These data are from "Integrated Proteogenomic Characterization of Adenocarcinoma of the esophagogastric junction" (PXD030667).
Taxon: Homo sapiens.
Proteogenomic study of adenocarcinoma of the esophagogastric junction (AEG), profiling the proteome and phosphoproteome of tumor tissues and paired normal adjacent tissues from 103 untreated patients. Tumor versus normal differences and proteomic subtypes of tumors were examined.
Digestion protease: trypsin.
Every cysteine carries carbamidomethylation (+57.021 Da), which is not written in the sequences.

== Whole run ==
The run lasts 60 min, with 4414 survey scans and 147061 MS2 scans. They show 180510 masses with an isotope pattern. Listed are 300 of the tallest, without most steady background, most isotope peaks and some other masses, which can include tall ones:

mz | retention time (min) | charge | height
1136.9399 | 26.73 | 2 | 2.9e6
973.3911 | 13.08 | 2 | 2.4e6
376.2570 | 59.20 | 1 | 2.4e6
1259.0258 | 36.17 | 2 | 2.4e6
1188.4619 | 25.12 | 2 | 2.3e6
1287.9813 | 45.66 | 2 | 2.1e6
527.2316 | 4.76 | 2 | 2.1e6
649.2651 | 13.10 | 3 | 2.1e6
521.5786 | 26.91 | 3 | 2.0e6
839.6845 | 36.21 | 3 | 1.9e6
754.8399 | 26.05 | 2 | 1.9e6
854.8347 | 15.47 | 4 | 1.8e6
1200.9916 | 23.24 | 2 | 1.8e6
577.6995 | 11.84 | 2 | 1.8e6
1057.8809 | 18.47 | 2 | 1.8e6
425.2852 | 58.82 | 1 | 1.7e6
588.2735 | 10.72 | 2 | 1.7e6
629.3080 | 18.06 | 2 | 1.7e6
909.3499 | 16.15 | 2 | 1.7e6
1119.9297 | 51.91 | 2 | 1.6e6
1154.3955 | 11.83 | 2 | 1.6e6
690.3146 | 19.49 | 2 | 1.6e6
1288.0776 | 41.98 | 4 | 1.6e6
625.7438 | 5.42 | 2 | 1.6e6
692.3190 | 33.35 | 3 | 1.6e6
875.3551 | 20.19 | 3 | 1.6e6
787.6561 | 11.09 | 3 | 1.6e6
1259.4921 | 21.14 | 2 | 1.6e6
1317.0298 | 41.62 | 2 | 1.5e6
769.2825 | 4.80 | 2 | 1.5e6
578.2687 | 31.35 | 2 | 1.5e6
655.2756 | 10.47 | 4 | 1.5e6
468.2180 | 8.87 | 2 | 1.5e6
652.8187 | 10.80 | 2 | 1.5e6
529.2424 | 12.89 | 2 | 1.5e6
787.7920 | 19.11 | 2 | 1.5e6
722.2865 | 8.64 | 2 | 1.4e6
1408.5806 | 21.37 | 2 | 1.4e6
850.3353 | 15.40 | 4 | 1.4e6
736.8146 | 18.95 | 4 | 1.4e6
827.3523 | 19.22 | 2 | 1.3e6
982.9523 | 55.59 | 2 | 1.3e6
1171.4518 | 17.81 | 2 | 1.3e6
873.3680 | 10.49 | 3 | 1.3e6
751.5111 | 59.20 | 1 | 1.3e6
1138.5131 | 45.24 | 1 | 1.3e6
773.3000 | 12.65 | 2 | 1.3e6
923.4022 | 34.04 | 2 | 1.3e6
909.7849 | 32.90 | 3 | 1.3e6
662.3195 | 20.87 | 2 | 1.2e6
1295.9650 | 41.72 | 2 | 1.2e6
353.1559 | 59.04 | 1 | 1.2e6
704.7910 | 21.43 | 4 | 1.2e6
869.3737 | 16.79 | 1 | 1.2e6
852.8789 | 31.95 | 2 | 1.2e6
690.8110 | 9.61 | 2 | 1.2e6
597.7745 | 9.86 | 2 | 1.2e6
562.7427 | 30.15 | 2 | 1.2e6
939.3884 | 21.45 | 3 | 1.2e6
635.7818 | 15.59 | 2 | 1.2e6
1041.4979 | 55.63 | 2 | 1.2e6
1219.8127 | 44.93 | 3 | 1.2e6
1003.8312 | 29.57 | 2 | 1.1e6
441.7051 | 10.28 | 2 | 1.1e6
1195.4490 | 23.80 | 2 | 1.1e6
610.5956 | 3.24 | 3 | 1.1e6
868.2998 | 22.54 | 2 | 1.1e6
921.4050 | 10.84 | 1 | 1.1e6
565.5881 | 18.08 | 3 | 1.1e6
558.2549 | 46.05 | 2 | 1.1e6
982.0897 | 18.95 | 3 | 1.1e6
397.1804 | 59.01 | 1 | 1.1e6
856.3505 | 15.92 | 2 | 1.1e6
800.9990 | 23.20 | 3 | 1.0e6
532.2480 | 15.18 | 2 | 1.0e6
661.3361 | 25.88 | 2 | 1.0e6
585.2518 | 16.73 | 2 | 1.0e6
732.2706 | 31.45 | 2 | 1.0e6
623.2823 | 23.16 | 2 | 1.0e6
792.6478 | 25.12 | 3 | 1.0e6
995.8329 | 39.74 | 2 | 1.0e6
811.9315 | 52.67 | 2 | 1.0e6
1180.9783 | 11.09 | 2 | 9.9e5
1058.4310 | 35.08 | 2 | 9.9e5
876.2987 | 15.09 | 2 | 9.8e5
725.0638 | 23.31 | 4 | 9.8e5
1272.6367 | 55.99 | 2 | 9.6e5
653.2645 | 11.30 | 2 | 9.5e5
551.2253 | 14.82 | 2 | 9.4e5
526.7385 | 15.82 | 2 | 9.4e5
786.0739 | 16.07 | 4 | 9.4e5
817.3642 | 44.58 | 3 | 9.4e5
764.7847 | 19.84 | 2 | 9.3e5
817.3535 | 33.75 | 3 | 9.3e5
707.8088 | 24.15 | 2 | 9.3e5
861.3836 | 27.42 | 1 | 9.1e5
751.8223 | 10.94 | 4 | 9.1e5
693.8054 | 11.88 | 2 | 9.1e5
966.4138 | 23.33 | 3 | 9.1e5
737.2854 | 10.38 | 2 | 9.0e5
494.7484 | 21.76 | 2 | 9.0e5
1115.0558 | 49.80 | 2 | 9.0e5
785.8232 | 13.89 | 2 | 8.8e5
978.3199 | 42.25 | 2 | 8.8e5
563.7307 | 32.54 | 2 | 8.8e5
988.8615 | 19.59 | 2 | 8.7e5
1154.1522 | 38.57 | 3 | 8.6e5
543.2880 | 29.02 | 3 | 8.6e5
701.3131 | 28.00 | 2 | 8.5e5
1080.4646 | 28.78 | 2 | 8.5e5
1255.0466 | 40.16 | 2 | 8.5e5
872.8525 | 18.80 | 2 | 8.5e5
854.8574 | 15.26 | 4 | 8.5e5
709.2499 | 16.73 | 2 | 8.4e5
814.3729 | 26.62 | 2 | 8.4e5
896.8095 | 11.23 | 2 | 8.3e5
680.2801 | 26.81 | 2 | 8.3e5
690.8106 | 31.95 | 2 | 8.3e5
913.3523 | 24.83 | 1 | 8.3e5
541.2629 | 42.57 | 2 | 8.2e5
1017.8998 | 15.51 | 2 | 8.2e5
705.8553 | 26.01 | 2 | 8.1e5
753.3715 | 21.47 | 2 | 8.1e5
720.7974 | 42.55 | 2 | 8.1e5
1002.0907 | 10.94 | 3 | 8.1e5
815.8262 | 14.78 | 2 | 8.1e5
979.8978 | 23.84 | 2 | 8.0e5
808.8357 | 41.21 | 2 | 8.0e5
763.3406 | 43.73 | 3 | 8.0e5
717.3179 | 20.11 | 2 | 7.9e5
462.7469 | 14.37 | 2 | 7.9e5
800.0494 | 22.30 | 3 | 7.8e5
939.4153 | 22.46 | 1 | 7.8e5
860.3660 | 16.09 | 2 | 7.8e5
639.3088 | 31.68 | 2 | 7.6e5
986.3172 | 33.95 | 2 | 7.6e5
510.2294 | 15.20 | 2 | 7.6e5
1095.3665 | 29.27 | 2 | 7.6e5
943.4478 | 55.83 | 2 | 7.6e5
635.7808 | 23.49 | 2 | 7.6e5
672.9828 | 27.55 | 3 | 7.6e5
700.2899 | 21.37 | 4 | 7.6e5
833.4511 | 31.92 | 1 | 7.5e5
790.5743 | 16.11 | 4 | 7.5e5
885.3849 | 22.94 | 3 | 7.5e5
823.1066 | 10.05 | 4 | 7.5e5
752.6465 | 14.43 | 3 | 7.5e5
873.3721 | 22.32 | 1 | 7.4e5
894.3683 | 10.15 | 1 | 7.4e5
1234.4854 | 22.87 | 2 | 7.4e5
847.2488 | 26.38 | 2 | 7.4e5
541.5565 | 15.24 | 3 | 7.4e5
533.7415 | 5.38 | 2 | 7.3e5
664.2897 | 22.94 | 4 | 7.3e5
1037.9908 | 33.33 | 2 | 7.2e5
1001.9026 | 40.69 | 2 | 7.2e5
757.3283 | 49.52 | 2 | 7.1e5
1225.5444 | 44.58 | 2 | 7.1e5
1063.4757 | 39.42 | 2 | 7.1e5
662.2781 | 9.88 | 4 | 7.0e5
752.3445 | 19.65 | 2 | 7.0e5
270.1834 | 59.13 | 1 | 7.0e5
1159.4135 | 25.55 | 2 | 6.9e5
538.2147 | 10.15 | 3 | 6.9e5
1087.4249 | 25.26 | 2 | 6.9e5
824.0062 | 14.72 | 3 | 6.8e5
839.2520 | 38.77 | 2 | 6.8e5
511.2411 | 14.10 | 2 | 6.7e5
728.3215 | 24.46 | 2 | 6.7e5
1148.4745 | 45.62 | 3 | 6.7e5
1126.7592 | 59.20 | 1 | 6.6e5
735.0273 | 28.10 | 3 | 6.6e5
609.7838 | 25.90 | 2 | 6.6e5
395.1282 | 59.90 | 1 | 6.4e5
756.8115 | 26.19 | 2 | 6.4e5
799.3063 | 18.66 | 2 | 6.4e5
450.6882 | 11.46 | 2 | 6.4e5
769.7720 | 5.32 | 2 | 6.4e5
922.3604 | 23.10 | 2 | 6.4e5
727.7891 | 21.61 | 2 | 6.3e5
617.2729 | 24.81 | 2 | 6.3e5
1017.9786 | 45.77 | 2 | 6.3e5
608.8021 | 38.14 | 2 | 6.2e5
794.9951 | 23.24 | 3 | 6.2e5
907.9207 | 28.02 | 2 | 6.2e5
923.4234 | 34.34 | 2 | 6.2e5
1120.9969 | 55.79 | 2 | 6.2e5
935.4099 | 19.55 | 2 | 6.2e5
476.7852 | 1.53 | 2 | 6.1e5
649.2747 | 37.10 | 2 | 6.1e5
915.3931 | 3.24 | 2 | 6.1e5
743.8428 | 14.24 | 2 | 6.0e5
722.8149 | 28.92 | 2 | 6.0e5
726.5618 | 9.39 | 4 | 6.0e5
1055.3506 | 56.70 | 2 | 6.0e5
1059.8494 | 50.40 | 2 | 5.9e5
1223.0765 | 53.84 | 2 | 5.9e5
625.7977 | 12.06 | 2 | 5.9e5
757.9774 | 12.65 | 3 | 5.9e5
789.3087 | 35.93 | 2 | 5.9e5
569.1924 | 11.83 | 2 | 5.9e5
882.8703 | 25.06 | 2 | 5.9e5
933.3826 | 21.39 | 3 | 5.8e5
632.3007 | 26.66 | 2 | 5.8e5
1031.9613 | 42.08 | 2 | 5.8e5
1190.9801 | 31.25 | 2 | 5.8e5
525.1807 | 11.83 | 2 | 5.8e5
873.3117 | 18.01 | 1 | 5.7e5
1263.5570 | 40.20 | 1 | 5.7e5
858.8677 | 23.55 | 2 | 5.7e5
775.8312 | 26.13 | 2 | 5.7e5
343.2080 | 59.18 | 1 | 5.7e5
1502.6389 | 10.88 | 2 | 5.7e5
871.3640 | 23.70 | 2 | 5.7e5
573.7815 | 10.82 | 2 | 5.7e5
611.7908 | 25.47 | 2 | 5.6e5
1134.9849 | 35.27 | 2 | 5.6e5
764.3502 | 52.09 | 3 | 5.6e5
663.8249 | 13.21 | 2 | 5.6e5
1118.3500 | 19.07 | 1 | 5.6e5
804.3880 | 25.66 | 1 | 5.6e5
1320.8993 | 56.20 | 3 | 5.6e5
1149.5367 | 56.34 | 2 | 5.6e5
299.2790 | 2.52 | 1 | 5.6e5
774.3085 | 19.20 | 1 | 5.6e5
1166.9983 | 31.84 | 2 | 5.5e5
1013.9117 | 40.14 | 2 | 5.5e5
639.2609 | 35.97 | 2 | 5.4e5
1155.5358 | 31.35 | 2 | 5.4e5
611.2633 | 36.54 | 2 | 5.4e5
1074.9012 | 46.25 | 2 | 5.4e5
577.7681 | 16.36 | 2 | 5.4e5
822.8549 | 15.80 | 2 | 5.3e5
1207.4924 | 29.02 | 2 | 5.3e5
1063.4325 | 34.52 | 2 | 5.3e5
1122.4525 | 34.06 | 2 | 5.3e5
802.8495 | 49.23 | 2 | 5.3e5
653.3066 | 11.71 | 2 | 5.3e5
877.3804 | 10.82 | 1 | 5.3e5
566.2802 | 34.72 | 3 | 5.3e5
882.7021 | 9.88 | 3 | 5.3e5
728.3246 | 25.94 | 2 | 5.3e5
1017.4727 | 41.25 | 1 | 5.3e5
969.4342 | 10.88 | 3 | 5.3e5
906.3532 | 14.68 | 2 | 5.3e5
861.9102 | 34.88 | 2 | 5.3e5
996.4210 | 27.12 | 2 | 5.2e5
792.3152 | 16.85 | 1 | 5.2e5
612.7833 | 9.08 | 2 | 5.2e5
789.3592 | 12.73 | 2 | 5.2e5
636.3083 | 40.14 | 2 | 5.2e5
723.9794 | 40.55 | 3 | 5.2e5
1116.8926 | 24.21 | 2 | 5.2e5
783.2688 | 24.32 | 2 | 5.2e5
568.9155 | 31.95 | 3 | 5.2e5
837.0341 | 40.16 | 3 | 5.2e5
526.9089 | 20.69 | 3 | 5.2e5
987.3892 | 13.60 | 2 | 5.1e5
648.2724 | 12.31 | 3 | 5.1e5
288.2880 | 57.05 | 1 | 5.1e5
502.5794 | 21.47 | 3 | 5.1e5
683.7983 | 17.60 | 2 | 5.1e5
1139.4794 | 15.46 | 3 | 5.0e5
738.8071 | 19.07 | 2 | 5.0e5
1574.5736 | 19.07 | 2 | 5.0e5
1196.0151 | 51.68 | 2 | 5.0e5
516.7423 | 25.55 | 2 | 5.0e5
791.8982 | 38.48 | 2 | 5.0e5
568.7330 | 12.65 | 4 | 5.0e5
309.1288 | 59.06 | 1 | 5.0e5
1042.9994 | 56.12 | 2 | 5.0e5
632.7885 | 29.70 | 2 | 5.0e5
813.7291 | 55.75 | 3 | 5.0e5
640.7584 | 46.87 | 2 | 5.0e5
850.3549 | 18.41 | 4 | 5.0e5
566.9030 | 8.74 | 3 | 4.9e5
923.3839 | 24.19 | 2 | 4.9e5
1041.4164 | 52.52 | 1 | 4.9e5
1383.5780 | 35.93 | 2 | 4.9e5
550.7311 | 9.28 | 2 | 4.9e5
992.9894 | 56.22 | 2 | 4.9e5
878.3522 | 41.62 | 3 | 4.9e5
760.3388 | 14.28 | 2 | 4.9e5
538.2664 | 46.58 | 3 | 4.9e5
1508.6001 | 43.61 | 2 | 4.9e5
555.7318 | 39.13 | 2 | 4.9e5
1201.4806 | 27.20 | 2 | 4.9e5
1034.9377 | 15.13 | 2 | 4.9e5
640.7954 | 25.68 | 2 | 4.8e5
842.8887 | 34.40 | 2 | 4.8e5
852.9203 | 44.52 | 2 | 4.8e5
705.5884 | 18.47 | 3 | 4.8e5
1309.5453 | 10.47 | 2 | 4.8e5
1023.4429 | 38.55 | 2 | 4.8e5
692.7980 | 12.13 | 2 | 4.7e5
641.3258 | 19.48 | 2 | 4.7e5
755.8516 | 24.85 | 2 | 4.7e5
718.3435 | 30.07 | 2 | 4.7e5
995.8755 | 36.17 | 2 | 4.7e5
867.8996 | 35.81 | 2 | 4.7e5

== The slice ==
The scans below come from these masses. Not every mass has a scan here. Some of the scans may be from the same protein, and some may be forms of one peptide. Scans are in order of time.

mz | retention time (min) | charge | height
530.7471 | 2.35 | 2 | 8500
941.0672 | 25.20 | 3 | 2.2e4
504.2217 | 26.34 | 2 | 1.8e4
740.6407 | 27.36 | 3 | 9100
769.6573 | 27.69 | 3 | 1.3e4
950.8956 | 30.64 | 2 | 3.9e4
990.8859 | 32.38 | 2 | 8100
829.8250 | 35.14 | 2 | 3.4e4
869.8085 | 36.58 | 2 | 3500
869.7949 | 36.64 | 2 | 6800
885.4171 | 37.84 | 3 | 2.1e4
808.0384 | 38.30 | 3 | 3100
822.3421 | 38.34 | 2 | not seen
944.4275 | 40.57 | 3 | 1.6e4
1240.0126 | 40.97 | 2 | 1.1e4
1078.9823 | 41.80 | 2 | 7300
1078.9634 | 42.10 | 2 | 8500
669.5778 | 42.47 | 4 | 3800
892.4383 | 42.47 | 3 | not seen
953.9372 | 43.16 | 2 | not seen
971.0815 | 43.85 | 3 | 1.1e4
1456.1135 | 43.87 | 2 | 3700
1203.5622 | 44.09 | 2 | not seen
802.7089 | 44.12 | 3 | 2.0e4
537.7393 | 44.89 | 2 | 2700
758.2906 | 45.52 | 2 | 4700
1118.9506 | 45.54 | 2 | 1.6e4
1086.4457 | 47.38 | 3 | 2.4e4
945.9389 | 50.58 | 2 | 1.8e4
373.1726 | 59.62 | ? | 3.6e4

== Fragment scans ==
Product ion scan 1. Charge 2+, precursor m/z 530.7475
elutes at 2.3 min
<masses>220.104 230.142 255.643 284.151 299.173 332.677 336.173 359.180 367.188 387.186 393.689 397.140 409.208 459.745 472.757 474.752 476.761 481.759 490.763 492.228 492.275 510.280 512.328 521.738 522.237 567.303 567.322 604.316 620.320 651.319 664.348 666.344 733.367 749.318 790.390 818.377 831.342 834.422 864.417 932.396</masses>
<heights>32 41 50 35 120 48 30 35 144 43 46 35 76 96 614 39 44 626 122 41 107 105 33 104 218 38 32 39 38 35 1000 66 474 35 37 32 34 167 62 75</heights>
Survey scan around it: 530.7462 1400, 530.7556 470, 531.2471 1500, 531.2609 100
Putative peptide: KTS[Phospho]PGPTHR - 0.99
Peaks accounted for: 255.643 y_4++ | 284.151 y_5++ | 299.173 b_3-H3PO4 | 332.677 y_6++ | 367.188 y_7-H3PO4++ | 397.140 b_3 | 481.759 prec-H3PO4++ | 492.275 y_4-H2O | 510.280 y_4 | 521.738 prec-H2O++ | 522.237 prec-NH3++ | 567.303 y_5 | 664.348 y_6 | 733.367 y_7-H3PO4 | 749.318 b_7 | 831.342 y_7 | 834.422 y_8-H3PO4 | 932.396 y_8

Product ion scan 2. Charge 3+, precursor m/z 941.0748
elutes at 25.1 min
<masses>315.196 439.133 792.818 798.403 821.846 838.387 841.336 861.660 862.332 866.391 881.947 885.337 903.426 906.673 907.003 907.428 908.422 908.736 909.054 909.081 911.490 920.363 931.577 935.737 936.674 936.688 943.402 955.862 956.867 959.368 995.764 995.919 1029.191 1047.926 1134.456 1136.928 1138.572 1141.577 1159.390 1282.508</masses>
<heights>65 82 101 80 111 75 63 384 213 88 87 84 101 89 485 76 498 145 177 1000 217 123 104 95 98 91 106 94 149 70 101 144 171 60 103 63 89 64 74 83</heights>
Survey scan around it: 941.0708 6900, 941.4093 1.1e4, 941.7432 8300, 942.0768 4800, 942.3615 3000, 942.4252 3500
Putative peptide: S[Phospho]RDESASETSTPSEHSAAPSPQVEVR - 0.20 / SRDESASETSTPSEHS[Phospho]AAPSPQVEVR - 0.15 / SRDESASETSTPS[Phospho]EHSAAPSPQVEVR - 0.10
Positional isomers that this scan does not fully resolve.
Peaks accounted for (best match): 439.133 b_3 | 841.336 b_15++ | 908.422 prec-H3PO4+++ | 911.490 y_8 | 920.363 b_17++ | 955.862 b_18++ | 1047.926 b_20++

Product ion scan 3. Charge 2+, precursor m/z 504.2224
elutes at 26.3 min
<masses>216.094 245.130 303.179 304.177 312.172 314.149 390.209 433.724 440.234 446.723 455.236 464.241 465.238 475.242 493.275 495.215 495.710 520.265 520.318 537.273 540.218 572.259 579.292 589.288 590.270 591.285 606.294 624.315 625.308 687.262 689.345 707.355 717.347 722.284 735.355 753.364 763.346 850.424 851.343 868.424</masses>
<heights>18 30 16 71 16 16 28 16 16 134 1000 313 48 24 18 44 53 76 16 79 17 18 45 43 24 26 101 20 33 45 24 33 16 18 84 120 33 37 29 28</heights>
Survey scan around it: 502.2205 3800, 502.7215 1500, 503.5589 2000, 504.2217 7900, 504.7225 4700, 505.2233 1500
Putative peptide: RFS[Phospho]FSQR - 0.99
Peaks accounted for: 303.179 y_2 | 304.177 b_2 | 390.209 y_3 | 455.236 prec-H3PO4++ | 495.215 prec-H2O++ | 495.710 prec-NH3++ | 520.265 b_4-H3PO4 | 537.273 y_4 | 606.294 y_5-H3PO4 | 687.262 b_5-H2O | 735.355 b_6-H3PO4 | 753.364 y_6-H3PO4 | 851.343 y_6

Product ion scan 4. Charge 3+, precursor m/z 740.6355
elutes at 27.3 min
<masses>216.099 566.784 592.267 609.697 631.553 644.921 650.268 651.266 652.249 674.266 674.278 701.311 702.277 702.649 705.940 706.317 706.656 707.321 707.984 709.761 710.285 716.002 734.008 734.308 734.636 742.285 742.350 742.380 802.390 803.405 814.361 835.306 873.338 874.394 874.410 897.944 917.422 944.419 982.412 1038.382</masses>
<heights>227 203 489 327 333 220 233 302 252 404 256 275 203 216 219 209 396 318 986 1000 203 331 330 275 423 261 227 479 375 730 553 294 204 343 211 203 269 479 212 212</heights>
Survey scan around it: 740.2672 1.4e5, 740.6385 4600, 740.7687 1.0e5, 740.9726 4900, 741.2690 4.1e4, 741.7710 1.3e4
Putative peptide: S[Phospho]LAPDRSDDEHDPLDNTSR - 0.35 / SLAPDRS[Phospho]DDEHDPLDNTSR - 0.10
Positional isomers that this scan does not fully resolve.
Peaks accounted for (best match): 592.267 y_5 | 652.249 b_11++ | 707.984 prec-H3PO4+++ | 709.761 b_12++ | 734.636 prec-H2O+++ | 742.285 y_13-NH3++ | 802.390 y_7 | 917.422 y_8

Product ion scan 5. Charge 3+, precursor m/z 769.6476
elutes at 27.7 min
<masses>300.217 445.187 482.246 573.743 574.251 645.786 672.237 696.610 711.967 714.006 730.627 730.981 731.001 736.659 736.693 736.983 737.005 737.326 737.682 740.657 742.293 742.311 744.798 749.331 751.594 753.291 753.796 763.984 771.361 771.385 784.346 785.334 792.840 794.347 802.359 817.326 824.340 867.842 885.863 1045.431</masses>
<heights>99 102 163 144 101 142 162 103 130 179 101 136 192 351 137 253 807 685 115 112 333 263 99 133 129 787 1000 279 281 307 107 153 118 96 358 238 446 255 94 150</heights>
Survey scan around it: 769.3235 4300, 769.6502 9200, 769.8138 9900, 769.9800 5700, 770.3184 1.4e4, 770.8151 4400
Putative peptide: unassigned

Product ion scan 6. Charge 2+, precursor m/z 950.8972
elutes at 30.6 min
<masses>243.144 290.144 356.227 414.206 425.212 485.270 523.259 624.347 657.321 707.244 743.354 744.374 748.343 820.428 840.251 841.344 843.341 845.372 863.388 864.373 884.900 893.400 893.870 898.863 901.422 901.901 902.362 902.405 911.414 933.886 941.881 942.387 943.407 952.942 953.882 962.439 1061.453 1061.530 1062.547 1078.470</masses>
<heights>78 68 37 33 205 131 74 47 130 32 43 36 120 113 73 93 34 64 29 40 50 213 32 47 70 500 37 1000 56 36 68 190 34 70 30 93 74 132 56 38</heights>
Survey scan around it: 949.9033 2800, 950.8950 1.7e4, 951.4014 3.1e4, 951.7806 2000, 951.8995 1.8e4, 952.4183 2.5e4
Putative peptide: NKLEGDS[Phospho]DVDSELEDR - 0.99
Peaks accounted for: 243.144 b_2 | 290.144 y_2 | 356.227 b_3 | 485.270 b_4 | 657.321 b_6 | 748.343 y_6 | 893.870 y_15++ | 901.901 prec-H3PO4++ | 902.405 prec-H3PO4++ isotope | 941.881 prec-H2O++ | 962.439 y_8

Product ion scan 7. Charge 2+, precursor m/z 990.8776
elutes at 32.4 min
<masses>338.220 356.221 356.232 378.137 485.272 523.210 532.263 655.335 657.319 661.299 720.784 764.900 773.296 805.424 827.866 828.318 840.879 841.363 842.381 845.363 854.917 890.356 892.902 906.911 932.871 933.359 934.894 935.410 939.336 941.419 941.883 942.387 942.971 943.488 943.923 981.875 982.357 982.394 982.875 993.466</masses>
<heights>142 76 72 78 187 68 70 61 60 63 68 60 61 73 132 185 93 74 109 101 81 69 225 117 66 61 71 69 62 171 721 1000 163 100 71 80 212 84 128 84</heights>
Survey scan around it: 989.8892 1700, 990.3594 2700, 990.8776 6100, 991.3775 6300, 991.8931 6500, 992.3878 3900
Compared with scan 6, the neutral mass is about 79.96 Da heavier. Shared peaks include scan 6's b_3, b_4 and b_6. Moved by the same mass: that scan's y_6 to 828.318.
Putative peptide: NKLEGDS[Phospho]DVDS[Phospho]ELEDR - 0.90
Peaks accounted for: 338.220 b_3-H2O | 356.232 b_3 | 485.272 b_4 | 532.263 y_4 | 657.319 b_6 | 828.318 y_6 | 841.363 b_8-H3PO4 | 845.363 y_7-H3PO4 | 939.336 b_8 | 941.883 prec-H3PO4++ | 942.387 prec-H3PO4++ isotope | 981.875 prec-H2O++ | 982.357 prec-NH3++

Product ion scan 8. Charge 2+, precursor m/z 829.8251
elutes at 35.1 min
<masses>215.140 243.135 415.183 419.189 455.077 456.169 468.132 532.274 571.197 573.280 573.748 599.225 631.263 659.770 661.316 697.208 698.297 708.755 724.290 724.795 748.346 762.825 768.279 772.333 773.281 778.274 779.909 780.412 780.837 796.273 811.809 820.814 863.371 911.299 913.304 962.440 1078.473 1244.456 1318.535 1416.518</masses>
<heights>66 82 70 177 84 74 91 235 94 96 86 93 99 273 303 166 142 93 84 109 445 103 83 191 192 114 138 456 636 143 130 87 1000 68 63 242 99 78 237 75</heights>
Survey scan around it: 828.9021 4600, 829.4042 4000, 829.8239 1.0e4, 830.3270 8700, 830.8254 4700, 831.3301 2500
Against scan 6, the neutral mass is about 242.14 Da lighter. Shared peaks include scan 6's y_6 and y_8. Shifted by that mass: scan 6's b_6 to 415.183 (b_4 here).
Putative peptide: LEGDS[Phospho]DVDSELEDR - 0.99
Peaks accounted for: 215.140 a_2 | 243.135 b_2 | 415.183 b_4 | 419.189 y_3 | 455.077 internal GDS[Phospho]D | 532.274 y_4 | 573.748 y_10-H3PO4++ | 599.225 b_6-H3PO4 | 631.263 y_11-H3PO4++ | 659.770 y_12-H3PO4++ | 661.316 y_5 | 697.208 b_6 | 698.297 b_7-H3PO4 | 708.755 y_12++ | 724.290 y_13-H3PO4++ | 724.795 y_13-H3PO4++ isotope | 748.346 y_6 | 768.279 a_7 | 773.281 y_13++ | 778.274 b_7-H2O | 780.837 prec-H3PO4++ | 796.273 b_7 | 820.814 prec-H2O++ | 863.371 y_7 | 911.299 b_8 | 962.440 y_8 | 1244.456 y_10 | 1318.535 y_12-H3PO4 | 1416.518 y_12

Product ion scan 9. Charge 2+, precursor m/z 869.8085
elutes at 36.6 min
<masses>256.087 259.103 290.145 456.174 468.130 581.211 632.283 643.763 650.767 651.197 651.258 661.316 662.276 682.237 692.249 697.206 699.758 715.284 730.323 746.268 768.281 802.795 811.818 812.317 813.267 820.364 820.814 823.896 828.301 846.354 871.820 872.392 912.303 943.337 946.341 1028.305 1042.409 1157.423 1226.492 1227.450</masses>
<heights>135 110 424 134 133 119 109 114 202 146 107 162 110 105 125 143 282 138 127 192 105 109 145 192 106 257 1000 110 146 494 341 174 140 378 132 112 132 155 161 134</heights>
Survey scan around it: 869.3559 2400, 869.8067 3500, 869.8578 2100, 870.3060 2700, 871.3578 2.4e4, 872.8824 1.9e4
Relative to scan 8, the neutral mass is about 79.97 Da heavier. Recurring here: scan 8's b_6 and y_5. Shifted by that mass, divided by the ion's charge: that scan's y_6 to 828.301, y_7 to 943.337, y_8 to 1042.409, y_13++ to 813.267.
Putative peptide: LEGDS[Phospho]DVDS[Phospho]ELEDR - 0.99
Peaks accounted for: 290.145 y_2 | 661.316 y_5 | 697.206 b_6 | 699.758 y_12-H3PO4++ | 730.323 y_6-H3PO4 | 813.267 y_13++ | 820.814 prec-H3PO4++ | 828.301 y_6 | 943.337 y_7 | 1042.409 y_8 | 1157.423 y_9

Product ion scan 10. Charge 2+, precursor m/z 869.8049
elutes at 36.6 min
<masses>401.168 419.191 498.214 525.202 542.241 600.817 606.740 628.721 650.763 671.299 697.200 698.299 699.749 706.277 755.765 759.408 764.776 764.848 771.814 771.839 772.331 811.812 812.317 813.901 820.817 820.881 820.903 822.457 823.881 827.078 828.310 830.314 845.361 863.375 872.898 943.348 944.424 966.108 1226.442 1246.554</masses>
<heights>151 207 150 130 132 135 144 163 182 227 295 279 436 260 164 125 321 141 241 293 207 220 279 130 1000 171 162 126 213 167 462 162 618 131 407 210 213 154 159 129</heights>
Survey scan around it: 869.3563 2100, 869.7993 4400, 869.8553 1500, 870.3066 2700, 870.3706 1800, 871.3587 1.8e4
Same precursor as scan 9 and at about the same time. Recurring here: scan 9's b_6, y_6 and y_7.
Putative peptide: LEGDS[Phospho]DVDS[Phospho]ELEDR - 0.90
Peaks accounted for: 419.191 y_3 | 697.200 b_6 | 698.299 b_7-H3PO4 | 699.749 y_12-H3PO4++ | 820.817 prec-H3PO4++ | 828.310 y_6 | 845.361 y_7-H3PO4 | 943.348 y_7 | 944.424 y_8-H3PO4 | 1226.442 y_10-H3PO4

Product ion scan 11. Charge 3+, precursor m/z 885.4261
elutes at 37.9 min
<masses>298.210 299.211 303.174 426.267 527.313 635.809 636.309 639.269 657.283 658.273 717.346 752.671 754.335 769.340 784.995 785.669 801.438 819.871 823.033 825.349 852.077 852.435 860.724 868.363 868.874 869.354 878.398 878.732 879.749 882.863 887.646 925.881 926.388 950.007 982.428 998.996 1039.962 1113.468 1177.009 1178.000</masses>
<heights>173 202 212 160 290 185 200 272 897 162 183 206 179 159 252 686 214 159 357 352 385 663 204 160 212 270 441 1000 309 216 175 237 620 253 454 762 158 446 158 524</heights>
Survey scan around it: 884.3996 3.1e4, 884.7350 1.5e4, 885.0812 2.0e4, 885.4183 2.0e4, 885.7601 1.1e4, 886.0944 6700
Putative peptide: unassigned

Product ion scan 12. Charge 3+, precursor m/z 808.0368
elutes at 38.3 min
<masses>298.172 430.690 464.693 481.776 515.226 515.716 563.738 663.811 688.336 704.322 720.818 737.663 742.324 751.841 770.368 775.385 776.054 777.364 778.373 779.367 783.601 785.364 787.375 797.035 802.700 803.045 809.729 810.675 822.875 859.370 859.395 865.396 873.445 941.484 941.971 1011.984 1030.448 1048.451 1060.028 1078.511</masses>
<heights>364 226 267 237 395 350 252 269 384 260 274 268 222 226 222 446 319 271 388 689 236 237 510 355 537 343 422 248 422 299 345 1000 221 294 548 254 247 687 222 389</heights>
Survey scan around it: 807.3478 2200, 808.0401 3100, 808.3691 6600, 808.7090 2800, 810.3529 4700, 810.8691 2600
Putative peptide: HS[Phospho]PLSSGISTPVTNVSPM[Oxidation]HLQH - 0.35 / HSPLS[Phospho]SGISTPVTNVSPM[Oxidation]HLQH - 0.15 / HSPLSS[Phospho]GISTPVTNVSPM[Oxidation]HLQH - 0.10
Positional isomers that this scan does not fully resolve.
Peaks accounted for (best match): 464.693 b_9-H2O++ | 515.226 b_10-H2O++ | 663.811 b_13-H2O++ | 688.336 y_12++ | 720.818 b_14-H2O++ | 770.368 b_15-H2O++ | 775.385 prec-H3PO4+++ | 778.373 y_6 | 779.367 b_15++ | 822.875 b_16++ | 859.370 b_8 | 865.396 y_7 | 1078.511 y_9

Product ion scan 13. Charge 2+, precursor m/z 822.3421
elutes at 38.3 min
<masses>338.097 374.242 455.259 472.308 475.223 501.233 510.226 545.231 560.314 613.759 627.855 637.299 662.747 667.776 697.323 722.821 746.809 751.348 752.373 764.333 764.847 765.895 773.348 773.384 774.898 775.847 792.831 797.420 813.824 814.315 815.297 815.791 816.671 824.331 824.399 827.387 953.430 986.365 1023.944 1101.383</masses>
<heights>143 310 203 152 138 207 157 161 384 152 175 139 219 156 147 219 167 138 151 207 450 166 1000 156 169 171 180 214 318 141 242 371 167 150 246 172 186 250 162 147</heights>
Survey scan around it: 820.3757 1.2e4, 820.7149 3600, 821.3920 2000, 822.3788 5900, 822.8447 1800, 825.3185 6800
Putative peptide: KENEDS[Phospho]WDWVQK - 0.90
Peaks accounted for: 374.242 y_3 | 501.233 b_4 | 560.314 y_4 | 773.348 prec-H3PO4++ | 813.824 prec-NH3++

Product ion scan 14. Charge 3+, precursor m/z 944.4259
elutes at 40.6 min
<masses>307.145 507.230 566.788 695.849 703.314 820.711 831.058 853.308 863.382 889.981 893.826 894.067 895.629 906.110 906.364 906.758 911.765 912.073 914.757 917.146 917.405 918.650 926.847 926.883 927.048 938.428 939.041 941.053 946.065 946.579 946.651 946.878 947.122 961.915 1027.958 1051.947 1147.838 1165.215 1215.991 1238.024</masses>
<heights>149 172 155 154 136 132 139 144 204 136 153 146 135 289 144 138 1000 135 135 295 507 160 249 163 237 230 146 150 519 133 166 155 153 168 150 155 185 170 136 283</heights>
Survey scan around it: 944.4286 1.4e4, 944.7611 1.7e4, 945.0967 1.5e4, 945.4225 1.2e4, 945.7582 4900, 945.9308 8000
Putative peptide: GSVILDSGHLSTASSSDDLKGEEGS[Phospho]FR - 0.20 / GSVILDSGHLS[Phospho]TASSSDDLKGEEGSFR - 0.10 / GSVILDSGHLSTAS[Phospho]SSDDLKGEEGSFR - 0.10 / GSVILDSGHLSTASSS[Phospho]DDLKGEEGSFR - 0.10
Positional isomers that this scan does not fully resolve.
Peaks accounted for (best match): 911.765 prec-H3PO4+++ | 926.883 y_17++ | 938.428 prec-H2O+++ | 1051.947 y_19++ | 1238.024 y_23++

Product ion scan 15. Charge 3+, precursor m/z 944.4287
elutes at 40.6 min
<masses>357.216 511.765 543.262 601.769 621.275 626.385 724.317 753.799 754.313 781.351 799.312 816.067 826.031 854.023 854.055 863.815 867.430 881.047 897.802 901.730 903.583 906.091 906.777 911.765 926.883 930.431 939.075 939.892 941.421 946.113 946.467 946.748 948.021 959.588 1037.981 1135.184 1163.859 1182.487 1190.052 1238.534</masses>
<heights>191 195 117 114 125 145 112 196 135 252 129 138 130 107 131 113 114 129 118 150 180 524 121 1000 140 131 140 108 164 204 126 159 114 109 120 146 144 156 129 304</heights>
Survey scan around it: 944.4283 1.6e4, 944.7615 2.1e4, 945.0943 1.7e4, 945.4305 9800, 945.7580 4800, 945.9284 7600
Putative peptide: GSVILDSGHLSTASSS[Phospho]DDLKGEEGSFR - 0.15 / GSVILDSGHLSTASS[Phospho]SDDLKGEEGSFR - 0.15 / GSVILDSGHLSTAS[Phospho]SSDDLKGEEGSFR - 0.10 / GSVILDSGHLS[Phospho]TASSSDDLKGEEGSFR - 0.10
Positional isomers that this scan does not fully resolve.
Peaks accounted for (best match): 357.216 b_4 | 511.765 y_9++ | 724.317 y_6 | 753.799 y_13++ | 781.351 y_7 | 911.765 prec-H3PO4+++ | 926.883 y_17++

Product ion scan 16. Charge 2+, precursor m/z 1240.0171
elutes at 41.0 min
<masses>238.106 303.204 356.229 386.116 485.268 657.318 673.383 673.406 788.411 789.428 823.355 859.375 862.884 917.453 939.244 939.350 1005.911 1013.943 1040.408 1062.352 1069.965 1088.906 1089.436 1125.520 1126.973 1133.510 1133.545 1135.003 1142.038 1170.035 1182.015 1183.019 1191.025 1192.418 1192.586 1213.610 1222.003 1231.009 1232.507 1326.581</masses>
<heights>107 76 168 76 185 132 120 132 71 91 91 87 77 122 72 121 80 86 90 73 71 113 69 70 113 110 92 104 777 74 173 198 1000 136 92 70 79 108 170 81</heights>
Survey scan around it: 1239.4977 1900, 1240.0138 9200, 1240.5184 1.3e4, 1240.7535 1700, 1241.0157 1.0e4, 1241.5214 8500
Against scan 7, the neutral mass is about 498.28 Da heavier. The peaks in common include scan 7's b_3, b_4, b_6 and b_8. Shifted by that mass: scan 7's y_6 to 1326.581 (y_11 here).
Putative peptide: NKLEGDS[Phospho]DVDS[Phospho]ELEDRVDGVK - 0.99
Peaks accounted for: 303.204 y_3 | 356.229 b_3 | 485.268 b_4 | 657.318 b_6 | 673.406 y_6 | 788.411 y_7 | 862.884 y_15-H3PO4++ | 917.453 y_8 | 939.350 b_8 | 1069.965 y_19-H3PO4++ | 1088.906 b_18++ | 1183.019 y_20++ | 1191.025 prec-H3PO4++ | 1231.009 prec-H2O++ | 1326.581 y_11

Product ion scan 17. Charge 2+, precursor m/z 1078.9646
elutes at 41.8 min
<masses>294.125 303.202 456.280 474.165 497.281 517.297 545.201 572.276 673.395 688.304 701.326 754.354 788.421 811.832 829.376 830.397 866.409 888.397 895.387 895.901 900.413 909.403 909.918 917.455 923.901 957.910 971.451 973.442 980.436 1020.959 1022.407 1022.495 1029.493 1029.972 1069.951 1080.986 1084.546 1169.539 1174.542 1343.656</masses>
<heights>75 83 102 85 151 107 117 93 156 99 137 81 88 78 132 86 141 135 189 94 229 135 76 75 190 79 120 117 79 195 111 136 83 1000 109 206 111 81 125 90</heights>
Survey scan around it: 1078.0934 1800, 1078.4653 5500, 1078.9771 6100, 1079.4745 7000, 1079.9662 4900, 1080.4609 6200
Compared with scan 16, this peptide measures about 322.11 Da lighter. The peaks in common include scan 16's y_3, y_6, y_7 and y_8.
Putative peptide: LEGDSDVDS[Phospho]ELEDRVDGVK - 0.70 / LEGDS[Phospho]DVDSELEDRVDGVK - 0.20
Positional isomers that this scan does not fully resolve.
Peaks accounted for (best match): 303.202 y_3 | 517.297 y_5 | 673.395 y_6 | 788.421 y_7 | 917.455 y_8 | 957.910 y_17++ | 973.442 y_18-H3PO4++ | 1022.407 y_18++ | 1029.972 prec-H3PO4++ | 1069.951 prec-H2O++ | 1343.656 y_12-H3PO4

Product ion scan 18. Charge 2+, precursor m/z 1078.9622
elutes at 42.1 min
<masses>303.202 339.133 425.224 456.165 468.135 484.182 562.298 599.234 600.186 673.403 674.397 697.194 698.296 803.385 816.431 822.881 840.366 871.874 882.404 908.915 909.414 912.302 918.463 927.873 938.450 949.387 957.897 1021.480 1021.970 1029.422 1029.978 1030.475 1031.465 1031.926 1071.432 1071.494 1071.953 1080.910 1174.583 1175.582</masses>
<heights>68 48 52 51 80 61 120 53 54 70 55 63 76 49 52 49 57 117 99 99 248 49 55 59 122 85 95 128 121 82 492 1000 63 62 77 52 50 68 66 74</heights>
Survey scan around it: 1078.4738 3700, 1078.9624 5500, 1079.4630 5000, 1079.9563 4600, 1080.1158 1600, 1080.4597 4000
Putative peptide: LEGDS[Phospho]DVDSELEDRVDGVK - 0.45 / LEGDSDVDS[Phospho]ELEDRVDGVK - 0.45
Positional isomers that this scan does not fully resolve.
Peaks accounted for (best match): 303.202 y_3 | 599.234 b_6-H3PO4 | 673.403 y_6 | 698.296 b_7-H3PO4 | 822.881 y_15-H3PO4++ | 871.874 y_15++ | 908.915 y_17-H3PO4++ | 927.873 b_16++ | 949.387 y_17-NH3++ | 957.897 y_17++ | 1029.978 prec-H3PO4++ | 1030.475 prec-H3PO4++ isotope

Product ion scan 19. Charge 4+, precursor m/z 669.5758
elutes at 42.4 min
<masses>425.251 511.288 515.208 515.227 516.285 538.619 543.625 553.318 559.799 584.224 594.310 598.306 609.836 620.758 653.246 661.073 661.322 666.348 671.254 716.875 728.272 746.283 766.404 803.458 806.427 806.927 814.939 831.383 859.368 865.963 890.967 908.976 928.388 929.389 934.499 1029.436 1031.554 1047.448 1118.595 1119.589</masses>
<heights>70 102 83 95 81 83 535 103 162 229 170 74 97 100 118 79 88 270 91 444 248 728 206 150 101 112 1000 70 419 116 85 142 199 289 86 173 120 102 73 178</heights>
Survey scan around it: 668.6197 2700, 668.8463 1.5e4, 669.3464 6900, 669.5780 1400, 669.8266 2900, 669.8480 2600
Putative peptide: HS[Phospho]PLSSGISTPVTNVSPMHLQHIR - 0.95
Peaks accounted for: 511.288 internal PVTNV | 515.208 b_4 | 515.227 b_10-H2O++ | 516.285 y_8++ | 543.625 y_14+++ | 553.318 y_4 | 559.799 y_9++ | 584.224 b_5-H2O | 666.348 y_11++ | 671.254 b_6-H2O | 716.875 y_12++ | 728.272 b_7-H2O | 746.283 b_7 | 766.404 y_13++ | 803.458 y_6 | 806.427 y_14-NH3++ | 806.927 y_14-NH3++ isotope | 814.939 y_14++ | 859.368 b_8 | 908.976 y_16++ | 928.388 b_9-H2O | 934.499 y_7 | 1029.436 b_10-H2O | 1031.554 y_8 | 1047.448 b_10 | 1118.595 y_9

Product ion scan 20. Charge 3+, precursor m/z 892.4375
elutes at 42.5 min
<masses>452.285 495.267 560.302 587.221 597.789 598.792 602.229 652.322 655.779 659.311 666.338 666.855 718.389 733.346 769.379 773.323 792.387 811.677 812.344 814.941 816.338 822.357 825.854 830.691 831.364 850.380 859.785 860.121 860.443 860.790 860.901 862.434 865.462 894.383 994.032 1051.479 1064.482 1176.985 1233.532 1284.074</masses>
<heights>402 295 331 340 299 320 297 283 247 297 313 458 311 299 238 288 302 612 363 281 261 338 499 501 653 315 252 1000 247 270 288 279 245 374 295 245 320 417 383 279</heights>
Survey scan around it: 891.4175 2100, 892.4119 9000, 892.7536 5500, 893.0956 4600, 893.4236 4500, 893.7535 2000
Putative peptide: HS[Phospho]PLSSGISTPVTNVSPMHLQHIR - 0.45 / HSPLS[Phospho]SGISTPVTNVSPMHLQHIR - 0.05
Positional isomers that this scan does not fully resolve.
Peaks accounted for (best match): 602.229 b_5 | 814.941 y_14++ | 859.785 prec-H3PO4+++ | 865.462 y_15++ | 994.032 y_18++

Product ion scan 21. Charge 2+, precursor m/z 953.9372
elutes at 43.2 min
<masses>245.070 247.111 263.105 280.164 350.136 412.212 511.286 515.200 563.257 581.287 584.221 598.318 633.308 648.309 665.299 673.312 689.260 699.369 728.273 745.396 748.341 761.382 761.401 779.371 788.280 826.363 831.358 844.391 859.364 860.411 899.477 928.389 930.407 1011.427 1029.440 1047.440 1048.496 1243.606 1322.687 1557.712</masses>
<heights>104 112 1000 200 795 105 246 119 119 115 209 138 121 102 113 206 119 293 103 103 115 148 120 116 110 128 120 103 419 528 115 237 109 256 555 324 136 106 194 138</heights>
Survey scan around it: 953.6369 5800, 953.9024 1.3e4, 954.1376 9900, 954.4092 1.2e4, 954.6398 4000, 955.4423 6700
Against scan 19, the neutral mass is about 768.41 Da lighter. Shared peaks include scan 19's b_4, b_8 and b_10.
Putative peptide: HS[Phospho]PLSSGISTPVTNVSPM[Oxidation] - 0.85
Peaks accounted for: 263.105 y_2 | 350.136 y_3 | 511.286 internal PVTNV | 515.200 b_4 | 584.221 b_5-H2O | 598.318 internal PVTNVS | 648.309 b_7-H3PO4 | 689.260 b_6 | 728.273 b_7-H2O | 761.401 b_8-H3PO4 | 779.371 b_15++ | 859.364 b_8 | 860.411 y_8 | 928.389 b_9-H2O | 1029.440 b_10-H2O | 1047.440 b_10 | 1048.496 y_10 | 1557.712 b_15

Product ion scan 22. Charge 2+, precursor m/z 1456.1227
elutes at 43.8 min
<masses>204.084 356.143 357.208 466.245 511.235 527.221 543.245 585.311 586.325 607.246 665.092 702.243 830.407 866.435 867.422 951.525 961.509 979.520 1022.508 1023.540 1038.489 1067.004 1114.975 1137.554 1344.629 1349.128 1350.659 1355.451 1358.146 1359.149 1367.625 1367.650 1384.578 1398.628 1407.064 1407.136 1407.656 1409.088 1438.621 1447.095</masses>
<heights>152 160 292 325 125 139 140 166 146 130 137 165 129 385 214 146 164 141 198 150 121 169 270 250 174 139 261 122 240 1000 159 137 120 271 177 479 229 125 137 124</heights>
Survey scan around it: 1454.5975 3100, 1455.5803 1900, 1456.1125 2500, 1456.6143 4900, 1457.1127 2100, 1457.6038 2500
Putative peptide: GSVILDSGHLS[Phospho]TASSS[Phospho]DDLKGEEGSFR - 0.10 / GSVILDSGHLS[Phospho]TASS[Phospho]SDDLKGEEGSFR - 0.10 / GSVILDSGHLSTAS[Phospho]S[Phospho]SDDLKGEEGSFR - 0.10 / GSVILDSGHLS[Phospho]TAS[Phospho]SSDDLKGEEGSFR - 0.10
Positional isomers that this scan does not fully resolve.
Peaks accounted for (best match): 357.208 b_4 | 466.245 y_4 | 866.435 b_9 | 951.525 a_10 | 961.509 b_10-H2O | 979.520 b_10 | 1022.508 y_9 | 1114.975 y_21-H3PO4++ | 1137.554 y_10 | 1407.136 prec-H3PO4++ | 1447.095 prec-H2O++

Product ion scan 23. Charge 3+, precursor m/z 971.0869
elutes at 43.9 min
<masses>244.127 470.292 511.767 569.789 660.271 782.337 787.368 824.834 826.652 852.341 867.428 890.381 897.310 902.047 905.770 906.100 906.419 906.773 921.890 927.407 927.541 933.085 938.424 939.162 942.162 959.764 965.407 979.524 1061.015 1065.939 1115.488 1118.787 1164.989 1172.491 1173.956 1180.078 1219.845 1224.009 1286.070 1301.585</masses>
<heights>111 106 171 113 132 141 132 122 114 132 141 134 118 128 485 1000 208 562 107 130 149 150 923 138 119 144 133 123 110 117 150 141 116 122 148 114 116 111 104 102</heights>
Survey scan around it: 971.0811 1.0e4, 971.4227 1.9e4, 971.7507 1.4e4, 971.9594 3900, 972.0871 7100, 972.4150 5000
Putative peptide: unassigned

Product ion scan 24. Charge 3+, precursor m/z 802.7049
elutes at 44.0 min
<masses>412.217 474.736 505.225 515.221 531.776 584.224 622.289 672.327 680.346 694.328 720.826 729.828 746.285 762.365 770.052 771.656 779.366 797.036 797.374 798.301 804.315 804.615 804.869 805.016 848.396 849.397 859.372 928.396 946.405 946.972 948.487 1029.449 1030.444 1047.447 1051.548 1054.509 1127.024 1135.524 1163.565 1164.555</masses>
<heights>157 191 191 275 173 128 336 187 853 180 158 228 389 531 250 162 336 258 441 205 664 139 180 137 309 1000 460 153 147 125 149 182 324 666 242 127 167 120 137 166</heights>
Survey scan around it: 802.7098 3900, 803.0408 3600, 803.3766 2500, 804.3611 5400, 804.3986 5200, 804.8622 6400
Against scan 19, the neutral mass is about 269.18 Da lighter. The peaks in common include scan 19's b_7, b_8 and b_10. Shifted by that mass, divided by the ion's charge: that scan's y_8 to 762.365 (y_6 here), y_9 to 849.397 (y_7 here), y_14++ to 680.346 (y_12++ here).
Putative peptide: HS[Phospho]PLSSGISTPVTNVSPMHLQH - 0.75 / HSPLS[Phospho]SGISTPVTNVSPMHLQH - 0.10
Positional isomers that this scan does not fully resolve.
Peaks accounted for (best match): 412.217 internal PVTN | 474.736 y_8++ | 515.221 b_10-H2O++ | 584.224 b_5-H2O | 622.289 b_12++ | 680.346 y_12++ | 720.826 b_14-H2O++ | 729.828 b_14++ | 746.285 b_7 | 762.365 y_6 | 770.052 prec-H3PO4+++ | 779.366 b_15++ | 797.036 prec-NH3+++ | 797.374 prec-NH3+++ isotope | 849.397 y_7 | 859.372 b_8 | 928.396 b_9-H2O | 946.405 b_9 | 948.487 y_8 | 1029.449 b_10-H2O | 1047.447 b_10 | 1051.548 y_20++ | 1163.565 y_10

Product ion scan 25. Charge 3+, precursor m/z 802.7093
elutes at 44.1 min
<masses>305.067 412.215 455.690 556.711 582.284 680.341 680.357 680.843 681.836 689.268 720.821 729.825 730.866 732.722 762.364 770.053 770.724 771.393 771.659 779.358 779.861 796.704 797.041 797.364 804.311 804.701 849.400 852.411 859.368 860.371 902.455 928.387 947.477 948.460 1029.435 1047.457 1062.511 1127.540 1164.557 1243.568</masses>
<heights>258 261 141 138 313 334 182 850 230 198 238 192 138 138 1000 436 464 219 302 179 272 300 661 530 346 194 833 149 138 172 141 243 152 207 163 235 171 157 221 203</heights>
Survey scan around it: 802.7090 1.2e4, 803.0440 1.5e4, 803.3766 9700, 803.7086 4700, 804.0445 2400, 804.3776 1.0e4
Relative to scan 19, the neutral mass is about 269.17 Da lighter. The peaks in common include scan 19's b_8 and b_10. Moved by the same mass, divided by the ion's charge: scan 19's y_12++ to 582.284 (y_10++ here), y_14++ to 680.341 (y_12++ here).
Putative peptide: HS[Phospho]PLSSGISTPVTNVSPMHLQH - 0.75 / HSPLS[Phospho]SGISTPVTNVSPMHLQH - 0.10 / HSPLSS[Phospho]GISTPVTNVSPMHLQH - 0.05
Positional isomers that this scan does not fully resolve.
Peaks accounted for (best match): 305.067 b_2 | 412.215 internal PVTN | 582.284 y_10++ | 680.341 y_12++ | 680.843 b_14-H3PO4++ | 689.268 b_6 | 720.821 b_14-H2O++ | 729.825 b_14++ | 730.866 y_13++ | 762.364 y_6 | 770.053 prec-H3PO4+++ | 779.358 b_15++ | 779.861 b_15++ isotope | 796.704 prec-H2O+++ | 797.041 prec-NH3+++ | 849.400 y_7 | 859.368 b_8 | 928.387 b_9-H2O | 948.460 y_8 | 1029.435 b_10-H2O | 1047.457 b_10 | 1062.511 y_9 | 1243.568 b_12

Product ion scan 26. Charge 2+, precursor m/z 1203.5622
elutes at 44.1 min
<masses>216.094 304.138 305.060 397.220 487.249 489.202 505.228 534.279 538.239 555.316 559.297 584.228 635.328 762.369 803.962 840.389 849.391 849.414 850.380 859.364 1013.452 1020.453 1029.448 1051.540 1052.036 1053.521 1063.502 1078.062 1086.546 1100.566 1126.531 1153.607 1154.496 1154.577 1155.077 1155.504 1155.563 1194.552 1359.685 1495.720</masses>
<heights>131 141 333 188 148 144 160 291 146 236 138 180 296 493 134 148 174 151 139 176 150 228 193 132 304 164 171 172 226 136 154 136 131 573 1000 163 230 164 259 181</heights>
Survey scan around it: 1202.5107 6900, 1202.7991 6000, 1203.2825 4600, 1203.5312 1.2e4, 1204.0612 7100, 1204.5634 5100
Against scan 21, the neutral mass is about 499.25 Da heavier. Recurring here: scan 21's b_8. Moved by the same mass: that scan's y_2 to 762.369 (y_6 here), y_8 to 1359.685 (y_12 here).
Putative peptide: HS[Phospho]PLSSGISTPVTNVSPMHLQH - 0.85
Peaks accounted for: 304.138 b_3-H3PO4 | 305.060 b_2 | 397.220 y_3 | 534.279 y_4 | 555.316 internal PLSSGI | 584.228 b_5-H2O | 762.369 y_6 | 849.414 y_7 | 859.364 b_8 | 1029.448 b_10-H2O | 1051.540 y_20++ | 1052.036 y_20++ isotope | 1126.531 y_21-NH3++ | 1154.577 prec-H3PO4++ | 1155.077 prec-H3PO4++ isotope | 1194.552 prec-H2O++ | 1359.685 y_12

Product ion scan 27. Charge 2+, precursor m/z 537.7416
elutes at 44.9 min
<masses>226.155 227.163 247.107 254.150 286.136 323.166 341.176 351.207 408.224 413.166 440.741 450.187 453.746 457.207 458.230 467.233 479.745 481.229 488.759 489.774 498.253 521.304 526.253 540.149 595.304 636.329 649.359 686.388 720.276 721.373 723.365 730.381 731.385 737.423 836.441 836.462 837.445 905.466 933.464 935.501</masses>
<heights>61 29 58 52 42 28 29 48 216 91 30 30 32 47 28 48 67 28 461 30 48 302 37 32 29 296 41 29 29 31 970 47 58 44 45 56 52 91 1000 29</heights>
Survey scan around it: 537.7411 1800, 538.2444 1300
Putative peptide: AS[Phospho]LSDIGFGK - 0.99
Peaks accounted for: 254.150 b_3-H3PO4 | 286.136 internal DIG | 341.176 b_4-H3PO4 | 351.207 y_3 | 408.224 y_4 | 488.759 prec-H3PO4++ | 521.304 y_5 | 636.329 y_6 | 723.365 y_7 | 836.441 y_8 | 905.466 y_9-H3PO4

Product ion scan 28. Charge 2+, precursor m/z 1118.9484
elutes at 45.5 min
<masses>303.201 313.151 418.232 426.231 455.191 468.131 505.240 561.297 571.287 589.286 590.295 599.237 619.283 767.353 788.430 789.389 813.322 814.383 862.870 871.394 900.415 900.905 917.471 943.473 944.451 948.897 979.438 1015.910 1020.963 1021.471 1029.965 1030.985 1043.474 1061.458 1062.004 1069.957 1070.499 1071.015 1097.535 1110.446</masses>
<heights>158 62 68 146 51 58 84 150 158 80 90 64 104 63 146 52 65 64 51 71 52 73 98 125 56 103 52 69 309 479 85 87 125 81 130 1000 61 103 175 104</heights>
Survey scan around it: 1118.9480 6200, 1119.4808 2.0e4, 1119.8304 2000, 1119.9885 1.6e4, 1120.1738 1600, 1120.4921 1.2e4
Compared with scan 16, the neutral mass is about 242.14 Da lighter. Shared peaks include scan 16's y_3, y_7 and y_8.
Putative peptide: LEGDS[Phospho]DVDS[Phospho]ELEDRVDGVK - 0.90
Peaks accounted for: 303.201 y_3 | 418.232 y_4 | 571.287 y_10-H2O++ | 599.237 b_6-H3PO4 | 788.430 y_7 | 813.322 b_8-H3PO4 | 862.870 y_15-H3PO4++ | 917.471 y_8 | 948.897 y_17-H3PO4++ | 1069.957 prec-H3PO4++ | 1110.446 prec-NH3++

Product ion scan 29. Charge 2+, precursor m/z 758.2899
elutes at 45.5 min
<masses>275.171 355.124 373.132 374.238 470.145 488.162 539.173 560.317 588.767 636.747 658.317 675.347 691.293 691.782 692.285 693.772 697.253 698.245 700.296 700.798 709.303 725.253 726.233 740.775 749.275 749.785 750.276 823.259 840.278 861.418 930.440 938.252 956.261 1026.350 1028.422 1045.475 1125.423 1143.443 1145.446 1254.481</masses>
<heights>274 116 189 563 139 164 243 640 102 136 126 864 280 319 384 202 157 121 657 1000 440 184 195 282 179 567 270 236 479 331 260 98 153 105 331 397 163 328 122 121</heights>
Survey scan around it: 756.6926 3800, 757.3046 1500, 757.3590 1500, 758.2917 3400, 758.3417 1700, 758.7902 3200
Against scan 13, this peptide measures about 128.10 Da lighter. Shared peaks include scan 13's y_3 and y_4. Moved by the same mass: scan 13's b_4 to 373.132 (b_3 here).
Putative peptide: ENEDS[Phospho]WDWVQK - 0.99
Peaks accounted for: 275.171 y_2 | 355.124 b_3-H2O | 373.132 b_3 | 374.238 y_3 | 470.145 b_4-H2O | 488.162 b_4 | 560.317 y_4 | 636.747 y_9++ | 658.317 y_5-NH3 | 675.347 y_5 | 693.772 y_10++ | 709.303 prec-H3PO4++ | 749.275 prec-H2O++ | 749.785 prec-NH3++ | 861.418 y_6 | 930.440 y_7-H3PO4 | 938.252 b_7-H2O | 956.261 b_7 | 1028.422 y_7 | 1045.475 y_8-H3PO4 | 1125.423 y_8-H2O | 1143.443 y_8 | 1254.481 y_9-H2O

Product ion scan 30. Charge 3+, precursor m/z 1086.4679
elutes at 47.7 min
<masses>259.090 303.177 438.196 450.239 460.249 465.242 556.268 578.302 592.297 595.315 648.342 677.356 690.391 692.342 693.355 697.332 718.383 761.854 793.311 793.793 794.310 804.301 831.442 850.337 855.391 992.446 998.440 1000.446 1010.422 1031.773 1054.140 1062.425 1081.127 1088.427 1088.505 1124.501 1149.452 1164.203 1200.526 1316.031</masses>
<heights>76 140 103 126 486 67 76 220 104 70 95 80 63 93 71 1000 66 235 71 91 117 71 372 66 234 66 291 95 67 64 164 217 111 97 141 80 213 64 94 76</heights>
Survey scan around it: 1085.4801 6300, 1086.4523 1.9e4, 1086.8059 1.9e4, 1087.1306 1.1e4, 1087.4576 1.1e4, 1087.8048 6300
Putative peptide: DPPQECSTFSPTDSGEEPGQLS[Phospho]PGVQFQR - 0.90
Peaks accounted for: 259.090 internal EE | 303.177 y_2 | 438.196 b_4 | 450.239 y_3 | 556.268 y_9++ | 578.302 y_4 | 648.342 y_12-H3PO4++ | 697.332 y_12++ | 761.854 y_13++ | 831.442 y_7 | 998.440 y_8 | 1062.425 b_9 | 1149.452 b_10

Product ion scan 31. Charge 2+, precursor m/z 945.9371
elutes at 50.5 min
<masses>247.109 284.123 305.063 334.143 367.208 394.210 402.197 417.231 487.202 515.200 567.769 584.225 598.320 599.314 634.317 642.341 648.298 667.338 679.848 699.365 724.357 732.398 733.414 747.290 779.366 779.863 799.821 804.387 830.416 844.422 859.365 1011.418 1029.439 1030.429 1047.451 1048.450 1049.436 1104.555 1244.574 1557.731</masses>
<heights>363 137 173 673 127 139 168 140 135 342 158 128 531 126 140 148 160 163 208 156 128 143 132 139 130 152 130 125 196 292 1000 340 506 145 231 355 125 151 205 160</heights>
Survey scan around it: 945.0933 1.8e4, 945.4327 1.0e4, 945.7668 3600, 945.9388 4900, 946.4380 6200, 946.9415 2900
Relative to scan 21, the neutral mass is about 16.00 Da lighter. Recurring here: that scan's b_4, b_8, b_10, b_15 and b_15++. Moved by the same mass: that scan's y_2 to 247.109, y_3 to 334.143, y_8 to 844.422.
Putative peptide: HS[Phospho]PLSSGISTPVTNVSPM - 0.90
Peaks accounted for: 247.109 y_2 | 305.063 b_2 | 334.143 y_3 | 402.197 internal TNVS | 487.202 a_4 | 515.200 b_4 | 584.225 b_5-H2O | 598.320 internal PVTNVS | 648.298 y_6 | 779.366 b_15++ | 779.863 b_15++ isotope | 844.422 y_8 | 859.365 b_8 | 1029.439 b_10-H2O | 1047.451 b_10 | 1557.731 b_15

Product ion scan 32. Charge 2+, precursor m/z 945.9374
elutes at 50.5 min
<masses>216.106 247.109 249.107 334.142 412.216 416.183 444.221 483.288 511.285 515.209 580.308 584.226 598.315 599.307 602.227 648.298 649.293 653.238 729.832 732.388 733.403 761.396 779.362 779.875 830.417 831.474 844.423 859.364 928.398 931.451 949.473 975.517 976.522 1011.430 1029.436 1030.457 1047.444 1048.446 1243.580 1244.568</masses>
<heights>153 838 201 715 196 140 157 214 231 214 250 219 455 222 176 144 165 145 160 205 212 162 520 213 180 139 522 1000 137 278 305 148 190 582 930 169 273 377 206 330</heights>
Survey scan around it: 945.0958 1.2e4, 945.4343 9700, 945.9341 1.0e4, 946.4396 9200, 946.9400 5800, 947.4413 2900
Same precursor as scan 31 and at about the same time. The peaks in common include scan 31's b_8, b_10, b_15++, y_2, y_3, y_6 and y_8.
Putative peptide: HS[Phospho]PLSSGISTPVTNVSPM - 0.60 / HSPLS[Phospho]SGISTPVTNVSPM - 0.20 / HSPLSS[Phospho]GISTPVTNVSPM - 0.05
Positional isomers that this scan does not fully resolve.
Peaks accounted for (best match): 247.109 y_2 | 334.142 y_3 | 412.216 internal PVTN | 511.285 internal PVTNV | 584.226 b_5-H2O | 598.315 internal PVTNVS | 602.227 b_5 | 648.298 y_6 | 729.832 b_14++ | 761.396 b_8-H3PO4 | 779.362 b_15++ | 844.423 y_8 | 859.364 b_8 | 928.398 b_9-H2O | 949.473 b_10-H3PO4 | 1029.436 b_10-H2O | 1047.444 b_10 | 1243.580 b_12

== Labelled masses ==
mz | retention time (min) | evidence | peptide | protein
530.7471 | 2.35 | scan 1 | KTS[Phospho]PGPTHR | KANK1
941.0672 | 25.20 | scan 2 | S[Phospho]RDESASETSTPSEHSAAPSPQVEVR (only a guess) | MYO18A, if the peptide is right
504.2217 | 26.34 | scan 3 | RFS[Phospho]FSQR | MYO18A
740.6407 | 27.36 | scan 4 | S[Phospho]LAPDRSDDEHDPLDNTSR (only a guess) | MYO18A, if the peptide is right
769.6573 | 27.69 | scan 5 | no label | -
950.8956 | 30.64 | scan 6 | NKLEGDS[Phospho]DVDSELEDR | MYO18A
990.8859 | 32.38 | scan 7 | NKLEGDS[Phospho]DVDS[Phospho]ELEDR | MYO18A
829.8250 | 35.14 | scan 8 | LEGDS[Phospho]DVDSELEDR | MYO18A
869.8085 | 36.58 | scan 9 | LEGDS[Phospho]DVDS[Phospho]ELEDR | MYO18A
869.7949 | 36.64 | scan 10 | LEGDS[Phospho]DVDS[Phospho]ELEDR | MYO18A
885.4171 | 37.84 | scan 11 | no label | -
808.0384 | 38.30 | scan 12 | HS[Phospho]PLSSGISTPVTNVSPM[Oxidation]HLQH (only a guess) | KANK1, if the peptide is right
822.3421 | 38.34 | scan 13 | KENEDS[Phospho]WDWVQK | ITGA9
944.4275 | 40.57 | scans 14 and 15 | GSVILDSGHLSTASSSDDLKGEEGS[Phospho]FR (only a guess) | MYO18A, if the peptide is right
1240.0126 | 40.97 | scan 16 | NKLEGDS[Phospho]DVDS[Phospho]ELEDRVDGVK | MYO18A
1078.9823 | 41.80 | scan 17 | LEGDSDVDS[Phospho]ELEDRVDGVK (site uncertain) | MYO18A
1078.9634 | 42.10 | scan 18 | LEGDS[Phospho]DVDSELEDRVDGVK (site uncertain) | MYO18A
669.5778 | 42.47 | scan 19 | HS[Phospho]PLSSGISTPVTNVSPMHLQHIR | KANK1
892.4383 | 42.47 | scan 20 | HS[Phospho]PLSSGISTPVTNVSPMHLQHIR (only a guess) | KANK1, if the peptide is right
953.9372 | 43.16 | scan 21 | HS[Phospho]PLSSGISTPVTNVSPM[Oxidation] | KANK1
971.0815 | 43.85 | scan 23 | no label | -
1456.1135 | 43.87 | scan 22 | GSVILDSGHLS[Phospho]TASSS[Phospho]DDLKGEEGSFR (only a guess) | MYO18A, if the peptide is right
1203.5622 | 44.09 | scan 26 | HS[Phospho]PLSSGISTPVTNVSPMHLQH | KANK1
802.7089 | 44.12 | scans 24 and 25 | HS[Phospho]PLSSGISTPVTNVSPMHLQH (site uncertain) | KANK1
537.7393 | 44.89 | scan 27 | AS[Phospho]LSDIGFGK | CDK18
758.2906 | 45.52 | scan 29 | ENEDS[Phospho]WDWVQK | ITGA9
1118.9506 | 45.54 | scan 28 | LEGDS[Phospho]DVDS[Phospho]ELEDRVDGVK | MYO18A
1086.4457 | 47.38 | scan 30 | DPPQECSTFSPTDSGEEPGQLS[Phospho]PGVQFQR | CDK18
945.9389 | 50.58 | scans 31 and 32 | HS[Phospho]PLSSGISTPVTNVSPM | KANK1
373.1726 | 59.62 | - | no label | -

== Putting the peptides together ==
- Scans 1, 19, 21, 24, 25, 26, 31 and 32: 4 peptides of KN motif and ankyrin repeat domain-containing protein 1 (KANK1, Q14678). These scans cover residues 241-264 and 1340-1348 of its 1352 residues. Scans 12 and 20 may belong here too.
- Scans 3, 6, 7, 8, 9, 10, 16, 17, 18 and 28: 5 peptides of Unconventional myosin-XVIIIa (MYO18A, Q92614). These scans cover residues 138-144 and 1964-1984 of its 2054 residues. Scans 2, 4, 14, 15 and 22 may belong here too.
- Scans 13 and 29: 2 peptides of Integrin alpha-9 (ITGA9, Q13797). These scans cover residues 1022-1033 of its 1035 residues.
- Scans 27 and 30: 2 peptides of Cyclin-dependent kinase 18 (CDK18, Q07002). These scans cover residues 53-81 and 131-140 of its 474 residues.